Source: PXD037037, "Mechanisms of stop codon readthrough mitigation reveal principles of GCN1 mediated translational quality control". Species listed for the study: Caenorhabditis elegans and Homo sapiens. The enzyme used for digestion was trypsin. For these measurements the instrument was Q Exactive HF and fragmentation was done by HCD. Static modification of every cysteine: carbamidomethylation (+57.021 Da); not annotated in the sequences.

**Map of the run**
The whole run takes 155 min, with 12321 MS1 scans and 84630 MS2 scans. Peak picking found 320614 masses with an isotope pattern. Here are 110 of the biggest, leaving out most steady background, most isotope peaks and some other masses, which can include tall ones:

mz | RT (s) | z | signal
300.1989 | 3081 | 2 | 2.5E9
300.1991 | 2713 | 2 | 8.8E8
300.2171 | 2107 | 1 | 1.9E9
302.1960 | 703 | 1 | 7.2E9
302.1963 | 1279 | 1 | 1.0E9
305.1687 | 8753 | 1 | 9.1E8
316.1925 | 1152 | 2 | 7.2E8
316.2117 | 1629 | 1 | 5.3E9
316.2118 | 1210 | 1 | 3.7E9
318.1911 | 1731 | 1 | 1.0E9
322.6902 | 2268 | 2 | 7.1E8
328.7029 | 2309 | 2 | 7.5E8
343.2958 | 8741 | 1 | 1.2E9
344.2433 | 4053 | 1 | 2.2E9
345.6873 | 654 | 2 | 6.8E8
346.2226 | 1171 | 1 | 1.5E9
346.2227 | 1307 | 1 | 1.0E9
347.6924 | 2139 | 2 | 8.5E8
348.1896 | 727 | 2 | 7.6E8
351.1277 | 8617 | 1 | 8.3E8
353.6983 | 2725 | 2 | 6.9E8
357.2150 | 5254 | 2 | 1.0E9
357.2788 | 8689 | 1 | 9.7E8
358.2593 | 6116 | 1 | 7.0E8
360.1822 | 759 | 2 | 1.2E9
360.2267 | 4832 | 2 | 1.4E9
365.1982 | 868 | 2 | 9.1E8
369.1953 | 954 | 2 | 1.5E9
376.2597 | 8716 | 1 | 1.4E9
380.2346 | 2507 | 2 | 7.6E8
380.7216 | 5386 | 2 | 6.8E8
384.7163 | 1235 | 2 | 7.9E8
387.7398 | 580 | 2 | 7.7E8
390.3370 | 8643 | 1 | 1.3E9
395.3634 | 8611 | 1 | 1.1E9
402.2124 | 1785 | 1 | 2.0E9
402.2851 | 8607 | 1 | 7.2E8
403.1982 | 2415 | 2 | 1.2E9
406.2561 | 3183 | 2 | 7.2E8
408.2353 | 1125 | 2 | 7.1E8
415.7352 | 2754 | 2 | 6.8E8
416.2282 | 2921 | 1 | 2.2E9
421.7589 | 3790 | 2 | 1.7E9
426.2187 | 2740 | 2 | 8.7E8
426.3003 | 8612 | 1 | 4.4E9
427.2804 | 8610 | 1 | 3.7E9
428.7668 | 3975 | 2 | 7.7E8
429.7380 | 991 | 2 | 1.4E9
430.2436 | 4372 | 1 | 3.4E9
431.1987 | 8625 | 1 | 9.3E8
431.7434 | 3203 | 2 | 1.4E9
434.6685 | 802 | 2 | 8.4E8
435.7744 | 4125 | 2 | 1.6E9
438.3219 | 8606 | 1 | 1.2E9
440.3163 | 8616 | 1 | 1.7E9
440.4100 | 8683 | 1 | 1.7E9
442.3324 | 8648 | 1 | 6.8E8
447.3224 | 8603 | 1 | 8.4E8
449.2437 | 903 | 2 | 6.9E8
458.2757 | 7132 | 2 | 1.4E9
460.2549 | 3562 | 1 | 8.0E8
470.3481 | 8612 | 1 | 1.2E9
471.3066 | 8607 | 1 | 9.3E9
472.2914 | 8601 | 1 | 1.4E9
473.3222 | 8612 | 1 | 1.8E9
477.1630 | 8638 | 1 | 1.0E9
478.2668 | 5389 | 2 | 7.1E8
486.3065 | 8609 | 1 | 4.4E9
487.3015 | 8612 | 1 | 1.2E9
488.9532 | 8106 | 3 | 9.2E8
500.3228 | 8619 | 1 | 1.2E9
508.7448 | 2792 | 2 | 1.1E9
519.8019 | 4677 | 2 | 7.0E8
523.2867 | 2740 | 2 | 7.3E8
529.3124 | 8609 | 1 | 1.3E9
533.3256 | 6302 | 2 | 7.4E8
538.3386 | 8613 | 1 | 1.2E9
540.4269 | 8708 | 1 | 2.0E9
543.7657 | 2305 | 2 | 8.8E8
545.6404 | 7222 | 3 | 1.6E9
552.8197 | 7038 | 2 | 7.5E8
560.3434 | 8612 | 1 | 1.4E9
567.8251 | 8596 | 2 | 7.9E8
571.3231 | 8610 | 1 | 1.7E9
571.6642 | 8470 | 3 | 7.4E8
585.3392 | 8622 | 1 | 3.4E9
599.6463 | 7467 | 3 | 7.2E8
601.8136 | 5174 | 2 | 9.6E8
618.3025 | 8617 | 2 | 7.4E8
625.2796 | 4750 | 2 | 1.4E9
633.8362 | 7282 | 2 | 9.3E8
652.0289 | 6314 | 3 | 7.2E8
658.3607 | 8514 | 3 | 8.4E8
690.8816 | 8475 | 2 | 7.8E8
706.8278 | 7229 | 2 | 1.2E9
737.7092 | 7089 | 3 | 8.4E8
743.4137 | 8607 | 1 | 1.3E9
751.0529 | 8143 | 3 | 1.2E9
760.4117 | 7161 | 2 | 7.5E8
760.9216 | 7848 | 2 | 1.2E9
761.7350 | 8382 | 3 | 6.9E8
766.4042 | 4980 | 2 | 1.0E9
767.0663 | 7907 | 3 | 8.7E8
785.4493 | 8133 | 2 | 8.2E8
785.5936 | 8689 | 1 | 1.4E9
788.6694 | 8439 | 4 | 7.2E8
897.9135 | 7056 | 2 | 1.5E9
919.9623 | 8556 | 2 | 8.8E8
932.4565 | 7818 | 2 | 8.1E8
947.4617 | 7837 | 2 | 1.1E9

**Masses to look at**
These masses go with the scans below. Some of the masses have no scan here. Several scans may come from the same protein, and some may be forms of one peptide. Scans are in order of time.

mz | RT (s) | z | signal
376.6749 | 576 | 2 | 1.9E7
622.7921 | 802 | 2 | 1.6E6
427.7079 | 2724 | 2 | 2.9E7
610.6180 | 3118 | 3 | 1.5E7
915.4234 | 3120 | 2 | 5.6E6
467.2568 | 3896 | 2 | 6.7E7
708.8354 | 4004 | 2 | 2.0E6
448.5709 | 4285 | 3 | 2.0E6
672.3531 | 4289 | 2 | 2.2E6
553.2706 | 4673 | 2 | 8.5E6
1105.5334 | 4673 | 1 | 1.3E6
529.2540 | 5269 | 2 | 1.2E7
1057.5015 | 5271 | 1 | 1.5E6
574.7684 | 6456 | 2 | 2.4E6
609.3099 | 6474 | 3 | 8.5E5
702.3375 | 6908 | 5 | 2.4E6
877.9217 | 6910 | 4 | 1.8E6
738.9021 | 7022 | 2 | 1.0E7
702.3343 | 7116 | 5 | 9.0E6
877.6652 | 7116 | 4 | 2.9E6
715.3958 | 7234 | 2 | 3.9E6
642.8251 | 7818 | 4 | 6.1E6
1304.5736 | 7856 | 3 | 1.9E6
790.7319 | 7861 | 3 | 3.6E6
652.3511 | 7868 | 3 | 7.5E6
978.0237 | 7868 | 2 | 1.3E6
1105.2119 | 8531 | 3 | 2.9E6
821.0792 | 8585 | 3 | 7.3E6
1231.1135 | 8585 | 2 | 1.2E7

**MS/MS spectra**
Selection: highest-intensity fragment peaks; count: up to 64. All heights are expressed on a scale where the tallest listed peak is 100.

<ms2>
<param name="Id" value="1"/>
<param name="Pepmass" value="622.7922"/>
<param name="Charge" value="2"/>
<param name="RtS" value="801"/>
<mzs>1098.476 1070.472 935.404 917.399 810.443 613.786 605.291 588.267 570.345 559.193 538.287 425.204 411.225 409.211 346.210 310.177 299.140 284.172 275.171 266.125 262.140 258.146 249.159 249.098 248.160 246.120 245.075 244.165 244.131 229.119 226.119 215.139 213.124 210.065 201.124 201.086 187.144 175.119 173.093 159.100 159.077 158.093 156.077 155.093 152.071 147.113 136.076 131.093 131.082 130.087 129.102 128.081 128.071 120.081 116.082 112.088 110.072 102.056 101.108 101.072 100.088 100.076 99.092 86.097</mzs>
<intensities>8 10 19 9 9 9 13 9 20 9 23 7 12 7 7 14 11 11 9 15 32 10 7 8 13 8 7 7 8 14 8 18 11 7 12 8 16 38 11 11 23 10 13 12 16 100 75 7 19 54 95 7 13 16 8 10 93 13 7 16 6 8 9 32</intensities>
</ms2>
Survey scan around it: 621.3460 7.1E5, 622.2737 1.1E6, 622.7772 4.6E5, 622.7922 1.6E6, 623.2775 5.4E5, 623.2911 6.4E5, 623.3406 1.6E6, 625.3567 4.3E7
Putative peptide: ISDRDSSSSYK (confidence 55%)
Source protein: Aspartyl/asparaginy/proline hydroxylase domain-containing protein (CELE_K09A9.6, A8WHT8), if the peptide is right
Peak assignments:
147.113	y1
129.102	y1-H2O
136.076	Y immonium
130.087	y1-NH3
86.097	L/I immonium
935.404	b9
310.177	y2
201.124	b2
1070.472	a10
112.088	R-NH3 immonium
613.786	parent-H2O 2+
917.399	b9-H2O
1098.476	b10
101.108	K immonium

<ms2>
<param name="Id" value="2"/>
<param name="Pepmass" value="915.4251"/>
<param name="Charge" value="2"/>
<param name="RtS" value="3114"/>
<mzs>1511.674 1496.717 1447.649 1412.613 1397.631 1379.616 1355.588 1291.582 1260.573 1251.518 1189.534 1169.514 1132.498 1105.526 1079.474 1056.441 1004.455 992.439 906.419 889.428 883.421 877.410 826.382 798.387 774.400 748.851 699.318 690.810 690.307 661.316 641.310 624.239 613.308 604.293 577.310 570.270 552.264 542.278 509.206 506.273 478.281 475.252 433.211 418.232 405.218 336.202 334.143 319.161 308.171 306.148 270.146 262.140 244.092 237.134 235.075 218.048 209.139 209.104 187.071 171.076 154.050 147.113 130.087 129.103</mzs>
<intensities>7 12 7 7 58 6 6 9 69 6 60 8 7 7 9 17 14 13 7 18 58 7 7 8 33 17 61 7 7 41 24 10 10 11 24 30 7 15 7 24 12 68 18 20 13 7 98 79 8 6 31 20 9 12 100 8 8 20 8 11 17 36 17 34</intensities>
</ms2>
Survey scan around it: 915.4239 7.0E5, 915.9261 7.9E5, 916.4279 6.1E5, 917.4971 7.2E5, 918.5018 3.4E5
Putative peptide: SM(+15.99)VVHAGQDDLGEGVGDK (confidence 99%)
Source protein: Superoxide dismutase [Cu-Zn] (sod-1, P34697)
Peak assignments:
235.075	b2
334.143	b3
319.161	y3
1260.573	y13
475.252	y5
699.318	y14 2+
1189.534	y12
1397.631	y14
883.421	parent-CH4SO 2+
661.316	y7
147.113	y1
129.103	y1-H2O
774.400	y8
270.146	b3-CH4SO
570.270	b5
506.273	b5-CH4SO
577.310	b6-CH4SO
641.310	b6
262.140	y2
209.104	int. HA
418.232	y4
433.211	b4
889.428	y9
1056.441	b10
130.087	y1-NH3
748.851	y15 2+
542.278	a5
1004.455	y10
992.439	b10-CH4SO
405.218	a4
237.134	int. VH
604.293	y6
171.076	b2-CH4SO
244.092	int. QD
798.387	y16 2+
209.139	int. VH-CO
308.171	int. VHA
187.071	int. GE
1412.613	b14
690.810	y14-NH3 2+
1511.674	b15
336.202	int. VVH
1105.526	b11-CH4SO
826.382	b8
690.307	y14-H2O 2+
906.419	parent-H2O 2+
552.264	b5-H2O
1379.616	y14-H2O
306.148	a3
1355.588	b13

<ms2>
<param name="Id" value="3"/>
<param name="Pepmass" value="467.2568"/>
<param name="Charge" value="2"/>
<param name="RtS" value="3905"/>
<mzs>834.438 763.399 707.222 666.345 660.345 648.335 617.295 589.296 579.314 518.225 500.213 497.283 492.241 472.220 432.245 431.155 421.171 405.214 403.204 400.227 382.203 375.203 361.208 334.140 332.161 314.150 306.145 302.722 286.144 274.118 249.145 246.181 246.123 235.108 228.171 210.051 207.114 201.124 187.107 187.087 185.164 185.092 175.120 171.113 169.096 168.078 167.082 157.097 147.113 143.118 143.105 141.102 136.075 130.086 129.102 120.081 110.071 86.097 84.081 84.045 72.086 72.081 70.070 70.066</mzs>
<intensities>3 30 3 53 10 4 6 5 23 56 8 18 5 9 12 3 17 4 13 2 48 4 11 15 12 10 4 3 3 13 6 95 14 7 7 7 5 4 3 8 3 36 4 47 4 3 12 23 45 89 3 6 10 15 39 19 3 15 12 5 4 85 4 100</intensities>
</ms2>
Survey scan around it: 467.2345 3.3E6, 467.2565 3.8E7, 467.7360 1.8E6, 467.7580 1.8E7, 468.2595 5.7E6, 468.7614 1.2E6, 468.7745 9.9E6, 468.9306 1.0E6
Putative peptide: VAPSFADVK (confidence 99%)
Source protein: Zinc metalloproteinase nas-34 (hch-1, Q21059)
Peak assignments:
70.066	P immonium
246.181	y2
143.118	a2
72.081	V immonium
518.225	int. PSFAD
666.345	y6
382.203	y7 2+
171.113	b2
147.113	y1
129.102	y1-H2O
185.092	int. PS
763.399	y7
157.097	int. PS-CO
579.314	y5
120.081	F immonium
421.171	int. SFAD
334.140	int. FAD
130.086	y1-NH3
332.161	int. PSF
167.082	int. PS-H2O
84.081	K-NH3 immonium
432.245	y4
361.208	y3
314.150	int. PSF-H2O
228.171	y2-H2O
235.108	int. SF
141.102	int. AP-CO
617.295	int. PSFADV
207.114	int. SF-CO
306.145	int. SFA
648.335	y6-H2O
169.096	int. AP
834.438	y8

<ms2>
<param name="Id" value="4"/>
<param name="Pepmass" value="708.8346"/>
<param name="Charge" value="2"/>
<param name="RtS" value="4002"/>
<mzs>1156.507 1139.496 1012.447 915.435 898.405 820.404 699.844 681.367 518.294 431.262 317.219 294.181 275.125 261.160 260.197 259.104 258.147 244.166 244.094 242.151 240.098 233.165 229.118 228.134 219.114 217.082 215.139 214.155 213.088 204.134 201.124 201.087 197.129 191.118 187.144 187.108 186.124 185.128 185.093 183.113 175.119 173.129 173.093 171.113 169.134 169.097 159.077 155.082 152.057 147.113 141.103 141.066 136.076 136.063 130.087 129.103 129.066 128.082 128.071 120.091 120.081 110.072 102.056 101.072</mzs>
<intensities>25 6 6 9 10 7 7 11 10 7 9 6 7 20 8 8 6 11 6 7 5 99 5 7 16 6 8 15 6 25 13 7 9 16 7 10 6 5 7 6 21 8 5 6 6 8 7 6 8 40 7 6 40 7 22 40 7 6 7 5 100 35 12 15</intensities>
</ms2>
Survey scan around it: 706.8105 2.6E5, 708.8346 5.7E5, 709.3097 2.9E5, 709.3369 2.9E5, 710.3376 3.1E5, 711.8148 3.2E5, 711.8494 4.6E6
Putative peptide: FISGNGCYSNIGK (confidence 99%)
Source protein: Zinc metalloproteinase nas-34 (hch-1, Q21059)
Peak assignments:
120.081	F immonium
233.165	a2
136.076	Y immonium
129.103	y1-H2O
147.113	y1
204.134	y2
1156.507	y11
130.087	y1-NH3
261.160	b2
201.124	int. IS
898.405	y8
518.294	y5
187.108	y2-NH3
317.219	y3
173.129	int. IS-CO
259.104	int. SGN
228.134	int. NI
431.262	y4
186.124	y2-H2O
183.113	int. IS-H2O
171.113	int. IG
258.147	int. ISG
1012.447	y9

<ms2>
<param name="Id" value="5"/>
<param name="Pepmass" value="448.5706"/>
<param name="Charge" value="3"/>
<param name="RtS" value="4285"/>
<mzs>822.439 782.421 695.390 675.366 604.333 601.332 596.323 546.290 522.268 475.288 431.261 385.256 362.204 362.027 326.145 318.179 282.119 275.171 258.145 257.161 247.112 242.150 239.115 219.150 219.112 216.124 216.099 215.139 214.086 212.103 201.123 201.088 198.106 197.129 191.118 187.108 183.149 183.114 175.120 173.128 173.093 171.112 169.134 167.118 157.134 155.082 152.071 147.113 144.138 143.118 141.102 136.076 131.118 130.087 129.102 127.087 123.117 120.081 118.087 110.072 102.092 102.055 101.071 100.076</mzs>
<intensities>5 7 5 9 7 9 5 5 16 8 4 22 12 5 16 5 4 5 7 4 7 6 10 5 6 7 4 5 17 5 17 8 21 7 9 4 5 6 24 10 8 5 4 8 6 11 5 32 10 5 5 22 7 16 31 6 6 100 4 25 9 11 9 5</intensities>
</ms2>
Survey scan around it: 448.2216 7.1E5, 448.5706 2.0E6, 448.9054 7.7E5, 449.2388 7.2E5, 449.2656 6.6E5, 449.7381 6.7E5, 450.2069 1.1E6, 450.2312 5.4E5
Putative peptide: HTSPVFAELSQK (confidence 99%)
Source protein: Thioredoxin-related transmembrane protein 2 homolog (C35D10.10, Q18484)
Peak assignments:
120.081	F immonium
147.113	y1
129.102	y1-H2O
110.072	H immonium
201.123	int. LS
130.087	y1-NH3
326.145	b3
522.268	b5
362.204	y3
102.055	E immonium
173.128	int. LS-CO
239.115	b2
675.366	y6
101.071	Q immonium
191.118	int. FA-CO
173.093	y3-NH3 2+
475.288	y4
201.088	int. AE
197.129	int. PV
604.333	y5
258.145	y2-NH3
183.114	int. LS-H2O
219.112	int. FA
275.171	y2
212.103	b4 2+
822.439	y7
169.134	int. PV-CO
216.099	int. SQ
257.161	y2-H2O

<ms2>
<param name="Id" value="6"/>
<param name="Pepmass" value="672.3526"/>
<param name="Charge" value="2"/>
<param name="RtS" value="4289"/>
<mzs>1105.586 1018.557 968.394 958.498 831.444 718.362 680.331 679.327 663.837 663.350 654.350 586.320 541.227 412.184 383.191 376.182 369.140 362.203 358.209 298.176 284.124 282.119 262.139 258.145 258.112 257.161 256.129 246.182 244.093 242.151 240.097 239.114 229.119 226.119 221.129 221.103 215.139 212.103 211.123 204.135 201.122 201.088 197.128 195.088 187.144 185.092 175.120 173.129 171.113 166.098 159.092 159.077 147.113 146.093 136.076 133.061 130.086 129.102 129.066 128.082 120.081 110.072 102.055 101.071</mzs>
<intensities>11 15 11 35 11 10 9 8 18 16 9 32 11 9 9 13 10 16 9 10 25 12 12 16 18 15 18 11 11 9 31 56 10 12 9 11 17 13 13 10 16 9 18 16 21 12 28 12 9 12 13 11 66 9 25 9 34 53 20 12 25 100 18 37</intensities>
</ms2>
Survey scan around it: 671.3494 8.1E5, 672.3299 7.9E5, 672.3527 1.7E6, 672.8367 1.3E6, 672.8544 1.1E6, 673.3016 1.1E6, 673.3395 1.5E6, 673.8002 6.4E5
The same neutral mass as scan 5, in a different charge state and at about the same time. Shared peaks include that scan's b2, y1 and y3.
Putative peptide: HTSPVFAELSQK (confidence 90%)
Source protein: Thioredoxin-related transmembrane protein 2 homolog (C35D10.10, Q18484)
Peak assignments:
110.072	H immonium
147.113	y1
239.114	b2
129.102	y1-H2O
101.071	Q immonium
130.086	y1-NH3
586.320	y5-H2O
120.081	F immonium
102.055	E immonium
663.837	parent-NH3 2+
362.203	y3
258.145	y2-NH3
663.350	parent-H2O 2+
257.161	y2-H2O
1018.557	y9
1105.586	y10
221.103	b2-H2O

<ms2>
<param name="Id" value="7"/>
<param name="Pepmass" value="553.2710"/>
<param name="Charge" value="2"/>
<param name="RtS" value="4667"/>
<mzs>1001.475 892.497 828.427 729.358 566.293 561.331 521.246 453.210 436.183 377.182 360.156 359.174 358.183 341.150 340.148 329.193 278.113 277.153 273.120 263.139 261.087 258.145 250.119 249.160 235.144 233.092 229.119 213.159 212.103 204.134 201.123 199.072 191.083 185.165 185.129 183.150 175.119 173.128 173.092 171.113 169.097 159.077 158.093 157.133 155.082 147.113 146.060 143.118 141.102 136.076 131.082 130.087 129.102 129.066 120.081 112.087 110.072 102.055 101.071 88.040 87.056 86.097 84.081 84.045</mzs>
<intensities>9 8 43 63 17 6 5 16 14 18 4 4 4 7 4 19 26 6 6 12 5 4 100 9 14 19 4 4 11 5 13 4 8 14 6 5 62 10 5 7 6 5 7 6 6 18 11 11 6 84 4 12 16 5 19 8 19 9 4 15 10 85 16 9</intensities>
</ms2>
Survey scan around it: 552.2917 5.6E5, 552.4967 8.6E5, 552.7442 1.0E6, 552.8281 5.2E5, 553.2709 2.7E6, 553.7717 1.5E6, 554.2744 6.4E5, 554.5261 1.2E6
Putative peptide: NYVYLYDR (confidence 99%)
Source protein: NADH dehydrogenase [ubiquinone] 1 beta subcomplex subunit 3 (ndub-3, Q18095)
Peak assignments:
250.119	a2
86.097	L/I immonium
136.076	Y immonium
729.358	y5
175.119	y1
828.427	y6
278.113	b2
377.182	b3
566.293	y4
453.210	y3
88.040	D immonium
436.183	y3-NH3
235.144	int. YV-CO
263.139	int. YV
87.056	a1
249.160	int. YL-CO
112.087	R-NH3 immonium
158.093	y1-NH3
277.153	int. YL
273.120	y2-NH3
261.087	b2-NH3
359.174	b3-H2O
360.156	b3-NH3

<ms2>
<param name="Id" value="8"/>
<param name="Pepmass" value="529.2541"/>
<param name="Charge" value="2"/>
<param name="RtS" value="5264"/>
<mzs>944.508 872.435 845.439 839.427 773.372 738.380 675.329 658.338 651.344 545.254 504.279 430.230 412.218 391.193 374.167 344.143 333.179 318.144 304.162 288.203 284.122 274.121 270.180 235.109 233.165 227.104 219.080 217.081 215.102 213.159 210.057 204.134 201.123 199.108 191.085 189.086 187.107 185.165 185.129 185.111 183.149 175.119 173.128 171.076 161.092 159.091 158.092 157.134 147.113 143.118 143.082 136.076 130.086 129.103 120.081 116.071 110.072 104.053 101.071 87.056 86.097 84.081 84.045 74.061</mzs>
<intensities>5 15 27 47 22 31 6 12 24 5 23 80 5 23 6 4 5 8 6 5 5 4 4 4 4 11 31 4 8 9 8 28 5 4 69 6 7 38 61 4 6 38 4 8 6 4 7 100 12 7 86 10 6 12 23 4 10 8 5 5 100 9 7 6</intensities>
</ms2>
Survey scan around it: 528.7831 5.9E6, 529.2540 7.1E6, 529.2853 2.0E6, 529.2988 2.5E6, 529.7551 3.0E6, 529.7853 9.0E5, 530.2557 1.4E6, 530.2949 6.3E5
Putative peptide: SMTSFLSER (confidence 99%)
Source protein: Zinc metalloproteinase nas-34 (hch-1, Q21059)
Peak assignments:
86.097	L/I immonium
191.085	a2
839.427	y7
175.119	y1
219.080	b2
738.380	y6
651.344	y5
504.279	y4
120.081	F immonium
391.193	y3
104.053	M immonium
158.092	y1-NH3
84.045	E-H2O immonium
74.061	T immonium
374.167	y3-NH3
304.162	y2

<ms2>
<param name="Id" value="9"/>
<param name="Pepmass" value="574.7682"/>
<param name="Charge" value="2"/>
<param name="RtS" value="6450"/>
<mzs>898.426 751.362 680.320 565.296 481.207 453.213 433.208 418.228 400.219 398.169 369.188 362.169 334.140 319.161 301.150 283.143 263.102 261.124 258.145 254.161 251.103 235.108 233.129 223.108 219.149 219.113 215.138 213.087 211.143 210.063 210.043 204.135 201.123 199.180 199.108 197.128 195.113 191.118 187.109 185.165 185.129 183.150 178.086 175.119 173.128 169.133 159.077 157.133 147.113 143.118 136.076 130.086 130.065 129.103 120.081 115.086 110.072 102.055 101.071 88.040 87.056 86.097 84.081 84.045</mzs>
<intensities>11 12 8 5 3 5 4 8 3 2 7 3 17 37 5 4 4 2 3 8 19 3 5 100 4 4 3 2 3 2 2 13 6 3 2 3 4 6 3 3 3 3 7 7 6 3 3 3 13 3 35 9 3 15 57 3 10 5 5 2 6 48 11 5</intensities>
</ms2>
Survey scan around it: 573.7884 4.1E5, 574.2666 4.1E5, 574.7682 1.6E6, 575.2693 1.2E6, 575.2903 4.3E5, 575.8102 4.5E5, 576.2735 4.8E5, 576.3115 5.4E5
Putative peptide: SYFADFVN(+0.98)GK (confidence 99%)
Source protein: Zinc metalloproteinase nas-34 (hch-1, Q21059)
Peak assignments:
223.108	a2
120.081	F immonium
319.161	y3
136.076	Y immonium
251.103	b2
334.140	int. FAD
129.103	y1-H2O
204.135	y2
147.113	y1
751.362	y7
898.426	y8
84.081	K-NH3 immonium
130.086	y1-NH3
418.228	y4
680.320	y6
191.118	int. FA-CO
565.296	y5
301.150	y3-H2O
219.113	int. FA
433.208	int. ADFV
263.102	int. DF
235.108	int. DF-CO
362.169	int. DFV
481.207	int. FADF
400.219	y4-H2O
187.109	y2-NH3
398.169	b3
88.040	D immonium

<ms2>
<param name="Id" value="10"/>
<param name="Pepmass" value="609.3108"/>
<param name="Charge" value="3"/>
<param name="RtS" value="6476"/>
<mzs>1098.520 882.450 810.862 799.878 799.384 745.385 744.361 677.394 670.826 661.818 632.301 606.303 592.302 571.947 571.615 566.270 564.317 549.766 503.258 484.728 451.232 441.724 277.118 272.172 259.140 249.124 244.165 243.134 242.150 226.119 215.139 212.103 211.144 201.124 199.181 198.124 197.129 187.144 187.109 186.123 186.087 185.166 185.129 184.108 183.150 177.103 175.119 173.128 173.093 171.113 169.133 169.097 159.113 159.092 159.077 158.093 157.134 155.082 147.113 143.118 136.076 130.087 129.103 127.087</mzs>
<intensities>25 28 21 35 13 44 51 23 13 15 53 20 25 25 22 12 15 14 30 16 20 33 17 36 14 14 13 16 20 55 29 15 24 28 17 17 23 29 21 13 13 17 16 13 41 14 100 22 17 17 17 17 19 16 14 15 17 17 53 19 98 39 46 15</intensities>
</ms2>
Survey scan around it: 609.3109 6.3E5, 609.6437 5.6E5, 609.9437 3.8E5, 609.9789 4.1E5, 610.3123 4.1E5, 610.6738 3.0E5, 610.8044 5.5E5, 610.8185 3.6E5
Putative peptide: LPQFELSEHLEAQER (confidence 99%)
Source protein: AP-3 complex subunit delta (apd-3, O16637)
Peak assignments:
175.119	y1
632.301	y5
744.361	y12 2+
745.385	y6
183.150	a2
799.878	y13-NH3 2+
441.724	y7 2+
503.258	y4
882.450	y7
1098.520	y9
571.947	y14 3+ isotope
211.144	b2
571.615	y14 3+
606.303	y10 2+
451.232	int. HLEA
661.818	y11-H2O 2+
158.093	y1-NH3
549.766	y9 2+
670.826	y11 2+
799.384	y13-H2O 2+

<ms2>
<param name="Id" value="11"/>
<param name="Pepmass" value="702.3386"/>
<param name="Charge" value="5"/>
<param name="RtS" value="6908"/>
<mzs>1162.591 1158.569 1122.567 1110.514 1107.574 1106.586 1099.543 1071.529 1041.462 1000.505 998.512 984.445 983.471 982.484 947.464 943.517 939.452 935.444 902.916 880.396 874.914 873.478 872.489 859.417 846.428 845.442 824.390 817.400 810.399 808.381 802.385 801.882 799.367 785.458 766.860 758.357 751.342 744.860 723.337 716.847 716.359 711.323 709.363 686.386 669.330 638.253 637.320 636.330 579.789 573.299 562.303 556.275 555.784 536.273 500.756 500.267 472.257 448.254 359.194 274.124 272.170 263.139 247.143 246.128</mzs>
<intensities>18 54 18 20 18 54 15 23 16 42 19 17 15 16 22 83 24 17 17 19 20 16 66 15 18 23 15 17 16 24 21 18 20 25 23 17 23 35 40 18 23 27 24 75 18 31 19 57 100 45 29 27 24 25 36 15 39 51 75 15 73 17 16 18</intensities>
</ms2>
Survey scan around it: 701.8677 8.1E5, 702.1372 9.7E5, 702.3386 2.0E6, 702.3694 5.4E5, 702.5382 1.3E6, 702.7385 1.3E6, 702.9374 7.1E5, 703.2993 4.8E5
Putative peptide: GLTPGLHGFHVHQYGDSTNGCISAGPHFNPFGK as its M+1 isotope (confidence 85%)
Source protein: Superoxide dismutase [Cu-Zn] (sod-1, P34697)
Peak assignments:
579.789	y11 2+
636.330	y12 2+
1158.569	y11
448.254	y4
1000.505	y9
500.756	y9 2+
744.860	y14 2+
562.303	y5
536.273	y10 2+
709.363	y6
1071.529	y10
716.359	y13 2+
802.385	y15 2+ isotope
846.428	y7
801.882	y15 2+
500.267	b10-H2O 2+
983.471	y9-NH3

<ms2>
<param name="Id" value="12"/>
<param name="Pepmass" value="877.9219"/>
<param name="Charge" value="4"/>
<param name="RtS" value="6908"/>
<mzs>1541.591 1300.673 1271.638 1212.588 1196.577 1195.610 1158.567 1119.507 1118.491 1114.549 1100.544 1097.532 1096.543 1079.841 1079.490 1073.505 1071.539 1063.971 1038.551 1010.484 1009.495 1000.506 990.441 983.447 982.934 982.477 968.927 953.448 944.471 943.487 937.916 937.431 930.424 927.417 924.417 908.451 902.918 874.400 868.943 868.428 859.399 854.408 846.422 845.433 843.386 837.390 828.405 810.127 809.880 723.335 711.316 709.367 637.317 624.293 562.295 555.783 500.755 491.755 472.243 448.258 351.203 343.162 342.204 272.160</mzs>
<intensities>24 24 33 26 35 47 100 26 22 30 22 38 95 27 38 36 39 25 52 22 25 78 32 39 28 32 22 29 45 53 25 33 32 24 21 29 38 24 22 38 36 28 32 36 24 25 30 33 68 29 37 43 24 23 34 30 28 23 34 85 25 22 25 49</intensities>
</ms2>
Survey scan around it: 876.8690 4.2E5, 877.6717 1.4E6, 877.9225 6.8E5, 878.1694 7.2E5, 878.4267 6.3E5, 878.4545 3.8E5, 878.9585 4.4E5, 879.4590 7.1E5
Putative peptide: GLTPGLHGFHVHQYGDSTNGCISAGPHFNPFGK as its M+2 isotope (confidence 80%) or GLTPGLHGFHVHQYGDSTN(+0.98)GCISAGPHFNPFGK as its M+1 isotope (confidence 5%)
Source protein: Superoxide dismutase [Cu-Zn] (sod-1, P34697)
Peak assignments (best match):
1158.567	y11
448.258	y4
1000.506	y9
943.487	y8
272.160	b3
709.367	y6
1071.539	y10
562.295	y5
472.243	y8 2+
1271.638	y12
846.422	y7
953.448	y18 2+
500.755	y9 2+
351.203	y3
843.386	y16-H2O 2+
1118.491	b21 2+

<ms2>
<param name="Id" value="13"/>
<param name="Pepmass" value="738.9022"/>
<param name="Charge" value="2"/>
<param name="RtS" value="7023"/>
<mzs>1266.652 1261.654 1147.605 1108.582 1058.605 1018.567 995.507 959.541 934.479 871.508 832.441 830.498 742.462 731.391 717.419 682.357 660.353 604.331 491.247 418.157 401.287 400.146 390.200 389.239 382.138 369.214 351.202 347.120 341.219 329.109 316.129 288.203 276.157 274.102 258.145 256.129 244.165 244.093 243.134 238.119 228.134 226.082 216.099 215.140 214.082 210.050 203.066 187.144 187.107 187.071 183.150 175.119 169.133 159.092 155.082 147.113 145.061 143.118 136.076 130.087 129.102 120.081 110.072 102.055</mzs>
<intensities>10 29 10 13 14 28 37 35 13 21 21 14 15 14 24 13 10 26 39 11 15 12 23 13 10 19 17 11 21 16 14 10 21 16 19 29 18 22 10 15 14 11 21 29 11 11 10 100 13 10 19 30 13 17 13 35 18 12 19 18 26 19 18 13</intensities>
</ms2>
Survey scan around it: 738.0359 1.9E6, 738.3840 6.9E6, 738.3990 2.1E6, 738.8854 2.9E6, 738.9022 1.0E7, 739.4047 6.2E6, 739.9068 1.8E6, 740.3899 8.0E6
Putative peptide: LPGTIYTAAAEIEK (confidence 99%)
Source protein: Hydroxysteroid dehydrogenase-like protein 2 (dhs-18, Q18639)
Peak assignments:
995.507	y9
147.113	y1
256.129	int. PGT
129.102	y1-H2O
276.157	y2
341.219	a4
832.441	y8
136.076	Y immonium
369.214	b4
258.145	y2-H2O
183.150	a2
130.087	y1-NH3
351.202	b4-H2O
238.119	int. PGT-H2O
731.391	y7
682.357	y13 2+
102.055	E immonium
389.239	y3
1108.582	y10
1266.652	y12
660.353	y6

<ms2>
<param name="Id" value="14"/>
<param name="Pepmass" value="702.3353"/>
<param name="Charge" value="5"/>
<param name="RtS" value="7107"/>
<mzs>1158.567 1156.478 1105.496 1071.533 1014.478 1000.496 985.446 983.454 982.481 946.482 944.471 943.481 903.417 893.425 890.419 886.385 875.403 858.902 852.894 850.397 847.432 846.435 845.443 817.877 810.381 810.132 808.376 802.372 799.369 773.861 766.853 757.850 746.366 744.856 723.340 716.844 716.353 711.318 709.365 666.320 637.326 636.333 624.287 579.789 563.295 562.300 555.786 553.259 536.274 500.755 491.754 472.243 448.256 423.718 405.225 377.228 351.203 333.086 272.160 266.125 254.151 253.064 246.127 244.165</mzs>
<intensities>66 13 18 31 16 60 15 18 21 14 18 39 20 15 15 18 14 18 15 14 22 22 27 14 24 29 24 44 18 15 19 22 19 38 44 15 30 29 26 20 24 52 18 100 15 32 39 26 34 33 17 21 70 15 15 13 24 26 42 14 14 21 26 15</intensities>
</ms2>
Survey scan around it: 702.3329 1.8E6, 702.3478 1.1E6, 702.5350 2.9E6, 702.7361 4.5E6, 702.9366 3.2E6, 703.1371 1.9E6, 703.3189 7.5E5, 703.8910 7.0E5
Putative peptide: GLTPGLHGFHVHQYGDSTN(+0.98)GCISAGPHFNPFGK (confidence 95%)
Source protein: Superoxide dismutase [Cu-Zn] (sod-1, P34697)
Peak assignments:
579.789	y11 2+
448.256	y4
1158.567	y11
1000.496	y9
636.333	y12 2+
802.372	y15 2+
272.160	b3
943.481	y8
744.856	y14 2+
536.274	y10 2+
500.755	y9 2+
562.300	y5
1071.533	y10
716.353	y13 2+
333.086	int. N(+0.98)GC
709.365	y6
351.203	y3
847.432	y7 isotope
846.435	y7
472.243	y8 2+
423.718	y7 2+
893.425	b17-H2O 2+
852.894	y16 2+
405.225	int. PGLH
244.165	a3
850.397	b16-NH3 2+
266.125	int. HQ
254.151	b3-H2O

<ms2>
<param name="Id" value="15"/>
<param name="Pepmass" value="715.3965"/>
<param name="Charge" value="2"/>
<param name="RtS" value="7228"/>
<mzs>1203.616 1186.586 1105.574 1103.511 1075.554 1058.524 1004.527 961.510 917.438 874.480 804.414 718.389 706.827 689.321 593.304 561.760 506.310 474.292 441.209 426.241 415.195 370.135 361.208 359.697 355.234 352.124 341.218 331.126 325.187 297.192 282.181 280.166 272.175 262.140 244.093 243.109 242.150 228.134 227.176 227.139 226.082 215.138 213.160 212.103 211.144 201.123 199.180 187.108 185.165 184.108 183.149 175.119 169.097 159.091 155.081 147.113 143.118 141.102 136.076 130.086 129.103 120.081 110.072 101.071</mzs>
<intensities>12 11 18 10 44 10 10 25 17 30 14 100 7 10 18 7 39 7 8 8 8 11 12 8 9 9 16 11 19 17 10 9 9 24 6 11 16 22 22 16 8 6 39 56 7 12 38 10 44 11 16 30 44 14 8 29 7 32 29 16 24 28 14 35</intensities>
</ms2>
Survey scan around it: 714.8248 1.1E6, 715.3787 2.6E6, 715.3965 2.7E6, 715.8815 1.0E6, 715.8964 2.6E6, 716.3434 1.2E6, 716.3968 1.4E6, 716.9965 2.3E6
Putative peptide: ILQNSGVPDALFR (confidence 99%)
Source protein: Aspartyl/asparaginy/proline hydroxylase domain-containing protein (CELE_K09A9.6, A8WHT8)
Peak assignments:
718.389	y6
1075.554	y10
506.310	y4
199.180	a2
101.071	Q immonium
874.480	y8
175.119	y1
120.081	F immonium
961.510	y9
227.176	b2
593.304	y11-H2O 2+
1203.616	y11
1186.586	y11-NH3
1058.524	y10-NH3
355.234	b3
359.697	y6 2+

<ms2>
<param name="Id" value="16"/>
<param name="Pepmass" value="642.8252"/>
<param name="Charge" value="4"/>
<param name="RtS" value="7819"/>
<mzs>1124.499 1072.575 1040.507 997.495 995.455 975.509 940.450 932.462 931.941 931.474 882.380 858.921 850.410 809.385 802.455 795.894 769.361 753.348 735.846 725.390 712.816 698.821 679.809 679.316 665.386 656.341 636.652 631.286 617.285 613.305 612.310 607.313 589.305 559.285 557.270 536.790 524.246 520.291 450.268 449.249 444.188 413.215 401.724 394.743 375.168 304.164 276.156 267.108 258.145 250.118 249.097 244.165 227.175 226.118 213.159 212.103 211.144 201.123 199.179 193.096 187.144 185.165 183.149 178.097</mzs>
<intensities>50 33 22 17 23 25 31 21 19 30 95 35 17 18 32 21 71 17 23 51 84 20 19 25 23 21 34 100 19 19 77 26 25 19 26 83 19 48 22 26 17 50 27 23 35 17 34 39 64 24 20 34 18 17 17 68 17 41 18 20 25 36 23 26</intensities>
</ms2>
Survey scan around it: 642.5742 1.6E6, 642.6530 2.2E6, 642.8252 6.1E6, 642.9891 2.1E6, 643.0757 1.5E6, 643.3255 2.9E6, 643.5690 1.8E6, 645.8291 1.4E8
Putative peptide: IPNYSIYSNFRDFPQLAQHEK as its M+1 isotope (confidence 99%)
Source protein: NADH dehydrogenase [ubiquinone] 1 beta subcomplex subunit 3 (ndub-3, Q18095)
Peak assignments:
612.310	y5
258.145	y2-H2O
725.390	y6
413.215	y3
858.921	y14 2+
276.156	y2
940.450	y15 2+
557.270	b5-H2O
735.846	b12 2+
183.149	a2
1040.507	y17 2+
931.941	y15-NH3 2+
524.246	y4-NH3
809.385	b13 2+
850.410	y14-NH3 2+
211.144	b2

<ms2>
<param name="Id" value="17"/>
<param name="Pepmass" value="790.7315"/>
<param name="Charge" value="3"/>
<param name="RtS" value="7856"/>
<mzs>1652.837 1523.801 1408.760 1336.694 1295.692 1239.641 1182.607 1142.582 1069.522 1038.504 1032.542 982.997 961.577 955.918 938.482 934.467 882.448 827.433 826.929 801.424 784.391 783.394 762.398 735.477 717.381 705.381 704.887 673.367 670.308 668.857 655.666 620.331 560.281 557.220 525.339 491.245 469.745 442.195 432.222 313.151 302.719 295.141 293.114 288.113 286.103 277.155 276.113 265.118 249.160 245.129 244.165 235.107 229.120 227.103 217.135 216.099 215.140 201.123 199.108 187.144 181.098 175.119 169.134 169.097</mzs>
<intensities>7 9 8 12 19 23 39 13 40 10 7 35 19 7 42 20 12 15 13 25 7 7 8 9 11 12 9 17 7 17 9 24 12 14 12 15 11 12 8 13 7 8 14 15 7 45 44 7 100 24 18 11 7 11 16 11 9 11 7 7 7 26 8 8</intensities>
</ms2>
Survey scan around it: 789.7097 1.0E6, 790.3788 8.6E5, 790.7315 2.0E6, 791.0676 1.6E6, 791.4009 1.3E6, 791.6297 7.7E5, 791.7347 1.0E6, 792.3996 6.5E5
Putative peptide: IYEPSQEDLLLMHQLQQER (confidence 99%)
Source protein: TMEM (Human TransMEMbrane protein) homolog (tmem-39, O01870)
Peak assignments:
249.160	a2
277.155	b2
938.482	y7
1069.522	y8
1182.607	y9
982.997	y16 2+
175.119	y1
801.424	y6
934.467	y15 2+
1295.692	y10
673.367	y5
827.433	y13 2+ isotope
557.220	int. PSQED
293.114	int. YE
313.151	int. PSQ
826.929	y13 2+
442.195	int. EPSQ
560.281	y4
882.448	y14-NH3 2+
201.123	int. DL-CO
227.103	int. EP
216.099	int. SQ
469.745	y7 2+
1038.504	y17-H2O 2+
655.666	y16 3+
704.887	y11 2+
1523.801	y12
762.398	y12 2+
295.141	int. PSQ-H2O
1408.760	y11
432.222	y3
784.391	y6-NH3
670.308	int. PSQEDL
199.108	int. EP-CO
265.118	int. YE-CO
229.120	int. DL
1652.837	y13

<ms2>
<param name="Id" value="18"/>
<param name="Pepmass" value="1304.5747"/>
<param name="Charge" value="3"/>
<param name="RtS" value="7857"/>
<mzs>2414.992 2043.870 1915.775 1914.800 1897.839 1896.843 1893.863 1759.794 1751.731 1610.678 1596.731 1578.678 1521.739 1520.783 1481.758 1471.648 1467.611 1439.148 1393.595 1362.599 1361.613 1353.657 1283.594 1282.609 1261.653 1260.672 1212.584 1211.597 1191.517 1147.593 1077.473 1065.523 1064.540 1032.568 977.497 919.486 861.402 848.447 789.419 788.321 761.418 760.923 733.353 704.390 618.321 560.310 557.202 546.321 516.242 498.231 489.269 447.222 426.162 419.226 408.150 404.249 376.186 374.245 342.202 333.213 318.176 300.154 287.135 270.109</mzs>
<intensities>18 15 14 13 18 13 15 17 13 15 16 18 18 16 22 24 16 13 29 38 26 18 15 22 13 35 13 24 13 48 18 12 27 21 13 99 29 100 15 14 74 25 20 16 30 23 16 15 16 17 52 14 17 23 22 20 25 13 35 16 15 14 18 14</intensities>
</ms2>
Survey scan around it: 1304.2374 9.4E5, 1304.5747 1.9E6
Putative peptide: QSASSMVDYGVGYDYGSVM(+15.99)HYDQAAFSSTGGNTIATR as its M+2 isotope (confidence 40%) or QSASSMVDYGVGYDYGSVM(+15.99)HYDQ(+0.98)AAFSSTGGNTIATR as its M+1 isotope (confidence 35%) or QSASSM(+15.99)VDYGVGYDYGSVMHYDQAAFSSTGGNTIATR as its M+2 isotope (confidence 10%)
Source protein: Zinc metalloproteinase nas-34 (hch-1, Q21059)
Peak assignments (best match):
1064.540	y11
1211.597	y12
1481.758	y15
1353.657	y14
287.135	b3
1759.794	y17
1596.731	y16
789.419	y8
788.321	b8-H2O
270.109	b3-NH3
977.497	y10

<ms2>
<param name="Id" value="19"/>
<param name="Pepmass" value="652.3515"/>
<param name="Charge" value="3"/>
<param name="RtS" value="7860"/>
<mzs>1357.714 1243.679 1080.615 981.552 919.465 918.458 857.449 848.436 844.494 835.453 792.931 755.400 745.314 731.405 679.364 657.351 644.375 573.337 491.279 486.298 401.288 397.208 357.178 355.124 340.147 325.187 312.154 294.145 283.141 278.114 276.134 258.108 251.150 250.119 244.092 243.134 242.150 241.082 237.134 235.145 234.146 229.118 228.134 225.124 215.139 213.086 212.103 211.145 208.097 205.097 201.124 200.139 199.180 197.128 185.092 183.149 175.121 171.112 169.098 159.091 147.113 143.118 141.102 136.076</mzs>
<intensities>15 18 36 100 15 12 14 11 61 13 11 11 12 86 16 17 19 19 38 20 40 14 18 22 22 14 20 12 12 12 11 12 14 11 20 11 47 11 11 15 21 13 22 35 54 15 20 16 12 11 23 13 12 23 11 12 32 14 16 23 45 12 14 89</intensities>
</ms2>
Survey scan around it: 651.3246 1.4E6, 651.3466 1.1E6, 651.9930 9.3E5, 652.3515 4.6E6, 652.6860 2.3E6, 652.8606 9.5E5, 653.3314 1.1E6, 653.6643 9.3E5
Putative peptide: IQENLNYVHLSAGDLLR (confidence 99%)
Source protein: UMP-CMP kinase 2 (F40F8.1, Q20230)
Peak assignments:
981.552	y9
136.076	Y immonium
731.405	y7
844.494	y8
242.150	b2
401.288	y3
491.279	y9 2+
1080.615	y10
225.124	b2-NH3
175.121	y1
201.124	int. LS
228.134	int. NL
244.092	int. EN
573.337	y5
644.375	y6
1243.679	y11
357.178	int. ENL
679.364	y12 2+
1357.714	y12
251.150	int. HL
857.449	y15 2+
229.118	int. DL
200.139	int. NL-CO
278.114	int. NY
258.108	int. QE
792.931	y14 2+
848.436	y15-H2O 2+
250.119	int. NY-CO
237.134	int. VH

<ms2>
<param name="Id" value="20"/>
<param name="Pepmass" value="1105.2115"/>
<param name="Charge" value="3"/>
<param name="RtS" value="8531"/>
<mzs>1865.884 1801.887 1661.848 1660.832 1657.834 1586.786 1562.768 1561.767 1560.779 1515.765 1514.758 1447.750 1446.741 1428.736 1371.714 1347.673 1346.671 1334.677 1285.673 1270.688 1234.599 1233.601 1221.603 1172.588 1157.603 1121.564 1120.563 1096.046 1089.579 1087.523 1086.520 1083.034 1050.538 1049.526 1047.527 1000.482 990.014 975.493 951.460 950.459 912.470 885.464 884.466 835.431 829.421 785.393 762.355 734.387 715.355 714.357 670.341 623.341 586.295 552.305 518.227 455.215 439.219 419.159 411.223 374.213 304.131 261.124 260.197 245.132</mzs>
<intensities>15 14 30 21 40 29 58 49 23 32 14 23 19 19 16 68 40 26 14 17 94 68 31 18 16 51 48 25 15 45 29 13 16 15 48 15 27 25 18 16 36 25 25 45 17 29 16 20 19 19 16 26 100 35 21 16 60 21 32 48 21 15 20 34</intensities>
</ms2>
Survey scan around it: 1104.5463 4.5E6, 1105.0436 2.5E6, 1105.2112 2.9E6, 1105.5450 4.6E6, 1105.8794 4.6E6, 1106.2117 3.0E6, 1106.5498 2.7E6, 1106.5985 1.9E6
Putative peptide: IESKPDEIPYLFEGDM(+15.99)VLTDEQM(+15.99)DLIIK (confidence 90%)
Source protein: Zinc metalloproteinase nas-34 (hch-1, Q21059)
Peak assignments:
1562.768	y13-H2O
1121.564	y9 isotope
1561.767	b13
1120.563	y9
912.470	b8
1221.603	y10
1334.677	y11
260.197	y2
1172.588	b10
1270.688	y11-CH4SO
1157.603	y10-CH4SO
670.341	b6
1285.673	b11

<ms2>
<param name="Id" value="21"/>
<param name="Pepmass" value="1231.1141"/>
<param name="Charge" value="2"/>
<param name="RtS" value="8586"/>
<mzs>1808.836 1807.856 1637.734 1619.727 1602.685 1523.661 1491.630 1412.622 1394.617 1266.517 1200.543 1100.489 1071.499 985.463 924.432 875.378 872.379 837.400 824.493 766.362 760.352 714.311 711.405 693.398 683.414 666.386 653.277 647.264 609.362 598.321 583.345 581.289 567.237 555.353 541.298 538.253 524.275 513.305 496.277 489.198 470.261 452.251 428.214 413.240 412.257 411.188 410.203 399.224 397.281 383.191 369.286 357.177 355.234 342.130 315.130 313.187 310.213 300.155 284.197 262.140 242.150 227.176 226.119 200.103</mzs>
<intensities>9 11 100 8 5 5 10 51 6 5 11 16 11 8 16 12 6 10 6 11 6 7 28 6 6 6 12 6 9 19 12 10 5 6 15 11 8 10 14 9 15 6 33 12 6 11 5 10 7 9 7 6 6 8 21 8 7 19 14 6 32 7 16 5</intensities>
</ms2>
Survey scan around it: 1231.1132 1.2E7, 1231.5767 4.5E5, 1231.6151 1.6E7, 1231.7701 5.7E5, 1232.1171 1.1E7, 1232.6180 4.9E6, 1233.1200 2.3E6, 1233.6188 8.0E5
Putative peptide: LQADILGIPQPDEFSALDFEDK (confidence 99%)
Source protein: Zinc metalloproteinase nas-34 (hch-1, Q21059)
Peak assignments:
1637.734	y14
1412.622	y12
428.214	b4
242.150	b2
711.405	b7
315.130	int. QAD
300.155	int. ADI
226.119	int. PQ
924.432	y8
541.298	b5
284.197	int. ILG
653.277	y5
413.240	int. ADIL
538.253	y4
411.188	b4-NH3
766.362	y6
1200.543	y10
1071.499	y9
513.305	a5
399.224	int. DILG
837.400	y7
489.198	int. PDEF
313.187	b3
342.130	int. PDE
1619.727	y14-H2O
524.275	b5-NH3
397.281	int. ILGI
227.176	int. IL
714.311	int. PQPDEF
262.140	y2
693.398	b7-H2O
824.493	b8
683.414	a7
647.264	int. PDEFSA
1394.617	y12-H2O
200.103	int. QA
567.237	int. PQPDE
410.203	b4-H2O
1523.661	y13-NH3

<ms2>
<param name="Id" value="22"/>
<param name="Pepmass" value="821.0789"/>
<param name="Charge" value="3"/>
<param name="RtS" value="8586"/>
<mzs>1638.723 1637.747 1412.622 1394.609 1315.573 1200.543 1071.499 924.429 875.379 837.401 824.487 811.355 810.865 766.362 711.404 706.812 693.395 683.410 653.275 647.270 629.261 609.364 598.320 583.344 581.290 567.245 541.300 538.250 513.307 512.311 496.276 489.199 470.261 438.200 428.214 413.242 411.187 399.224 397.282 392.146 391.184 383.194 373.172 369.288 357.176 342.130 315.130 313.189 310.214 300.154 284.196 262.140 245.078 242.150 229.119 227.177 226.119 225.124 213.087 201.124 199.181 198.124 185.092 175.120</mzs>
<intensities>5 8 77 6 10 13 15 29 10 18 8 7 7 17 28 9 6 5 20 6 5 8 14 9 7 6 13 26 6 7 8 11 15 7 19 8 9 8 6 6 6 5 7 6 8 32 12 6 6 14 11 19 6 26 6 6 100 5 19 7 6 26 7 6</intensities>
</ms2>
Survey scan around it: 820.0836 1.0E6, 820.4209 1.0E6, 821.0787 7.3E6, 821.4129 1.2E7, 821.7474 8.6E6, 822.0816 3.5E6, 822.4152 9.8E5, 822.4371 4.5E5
The same neutral mass as scan 21, in a different charge state and at about the same time. The peaks in common include that scan's y5, y6, y7, y8, y9, y10, y12 and y14.
Putative peptide: LQADILGIPQPDEFSALDFEDK (confidence 98%)
Source protein: Zinc metalloproteinase nas-34 (hch-1, Q21059)
Peak assignments:
226.119	int. PQ
1412.622	y12
342.130	int. PDE
924.429	y8
711.404	b7
198.124	int. PQ-CO
538.250	y4
242.150	b2
653.275	y5
262.140	y2
428.214	b4
213.087	int. PD
837.401	y7
766.362	y6
1071.499	y9
300.154	int. ADI
1200.543	y10
541.300	b5
315.130	int. QAD
489.199	int. PDEF
284.196	int. ILG
1315.573	y11
706.812	y12 2+
411.187	b4-NH3
824.487	b8
413.242	int. ADIL
399.224	int. DILG
1637.747	y14
373.172	y3-H2O
810.865	y14-NH3 2+
438.200	int. PQPD
185.092	int. PD-CO
201.124	int. DI-CO
513.307	a5
227.177	int. IL
199.181	int. IL-CO
1394.609	y12-H2O
245.078	int. DE
397.282	int. ILGI
567.245	int. PQPDE
693.395	b7-H2O
229.119	int. DI
392.146	int. DEF
391.184	y3
313.189	b3
647.270	int. PDEFSA
683.410	a7
225.124	b2-NH3

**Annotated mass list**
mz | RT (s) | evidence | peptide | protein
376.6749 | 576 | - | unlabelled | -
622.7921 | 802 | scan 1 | ISDRDSSSSYK (uncertain) | Aspartyl/asparaginy/proline hydroxylase domain-containing protein (A8WHT8), if the peptide is right
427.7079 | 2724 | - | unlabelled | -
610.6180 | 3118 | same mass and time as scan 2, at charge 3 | SM(+15.99)VVHAGQDDLGEGVGDK | sod-1
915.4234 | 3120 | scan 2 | SM(+15.99)VVHAGQDDLGEGVGDK | sod-1
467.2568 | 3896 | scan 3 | VAPSFADVK | hch-1
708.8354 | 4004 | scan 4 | FISGNGCYSNIGK | hch-1
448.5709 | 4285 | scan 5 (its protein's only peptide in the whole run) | HTSPVFAELSQK | C35D10.10 (rests on one peptide)
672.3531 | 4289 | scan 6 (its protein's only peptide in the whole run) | HTSPVFAELSQK | C35D10.10 (rests on one peptide)
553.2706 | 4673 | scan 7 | NYVYLYDR | ndub-3
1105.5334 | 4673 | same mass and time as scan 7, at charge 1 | NYVYLYDR | ndub-3
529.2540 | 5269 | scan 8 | SMTSFLSER | hch-1
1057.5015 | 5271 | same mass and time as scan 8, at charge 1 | SMTSFLSER | hch-1
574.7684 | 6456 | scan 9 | SYFADFVN(+0.98)GK | hch-1
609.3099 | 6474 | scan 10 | LPQFELSEHLEAQER | apd-3
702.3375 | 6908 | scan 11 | GLTPGLHGFHVHQYGDSTNGCISAGPHFNPFGK as its M+1 isotope | sod-1
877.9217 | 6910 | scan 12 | GLTPGLHGFHVHQYGDSTNGCISAGPHFNPFGK as its M+2 isotope (uncertain) | sod-1
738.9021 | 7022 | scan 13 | LPGTIYTAAAEIEK | dhs-18
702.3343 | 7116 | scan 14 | GLTPGLHGFHVHQYGDSTN(+0.98)GCISAGPHFNPFGK | sod-1
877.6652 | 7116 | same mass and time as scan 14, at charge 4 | GLTPGLHGFHVHQYGDSTN(+0.98)GCISAGPHFNPFGK | sod-1
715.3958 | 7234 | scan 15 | ILQNSGVPDALFR | Aspartyl/asparaginy/proline hydroxylase domain-containing protein (A8WHT8)
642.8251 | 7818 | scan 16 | IPNYSIYSNFRDFPQLAQHEK as its M+1 isotope | ndub-3
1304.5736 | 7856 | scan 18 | QSASSMVDYGVGYDYGSVM(+15.99)HYDQAAFSSTGGNTIATR as its M+2 isotope (modification uncertain) | hch-1
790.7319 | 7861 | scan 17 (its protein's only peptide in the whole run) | IYEPSQEDLLLMHQLQQER | tmem-39 (rests on one peptide)
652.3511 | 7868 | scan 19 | IQENLNYVHLSAGDLLR | F40F8.1
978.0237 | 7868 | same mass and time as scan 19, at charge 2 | IQENLNYVHLSAGDLLR | F40F8.1
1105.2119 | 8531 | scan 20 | IESKPDEIPYLFEGDM(+15.99)VLTDEQM(+15.99)DLIIK | hch-1
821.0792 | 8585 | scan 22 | LQADILGIPQPDEFSALDFEDK | hch-1
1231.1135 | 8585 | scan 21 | LQADILGIPQPDEFSALDFEDK | hch-1

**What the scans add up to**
- Scans 2, 11, 12 and 14: 2 peptides of Superoxide dismutase [Cu-Zn] (sod-1, P34697). These scans cover residues 59-91 and 138-155 of its 180 residues.
- Scans 3, 4, 8, 9, 18, 20, 21 and 22: 7 peptides of Zinc metalloproteinase nas-34 (hch-1, Q21059). These scans cover residues 21-30, 51-100, 125-133, 185-197, 258-294 and 306-314 of its 605 residues.
- Scans 7 and 16: 2 peptides of NADH dehydrogenase [ubiquinone] 1 beta subcomplex subunit 3 (ndub-3, Q18095). These scans cover residues 11-31 and 45-52 of its 103 residues.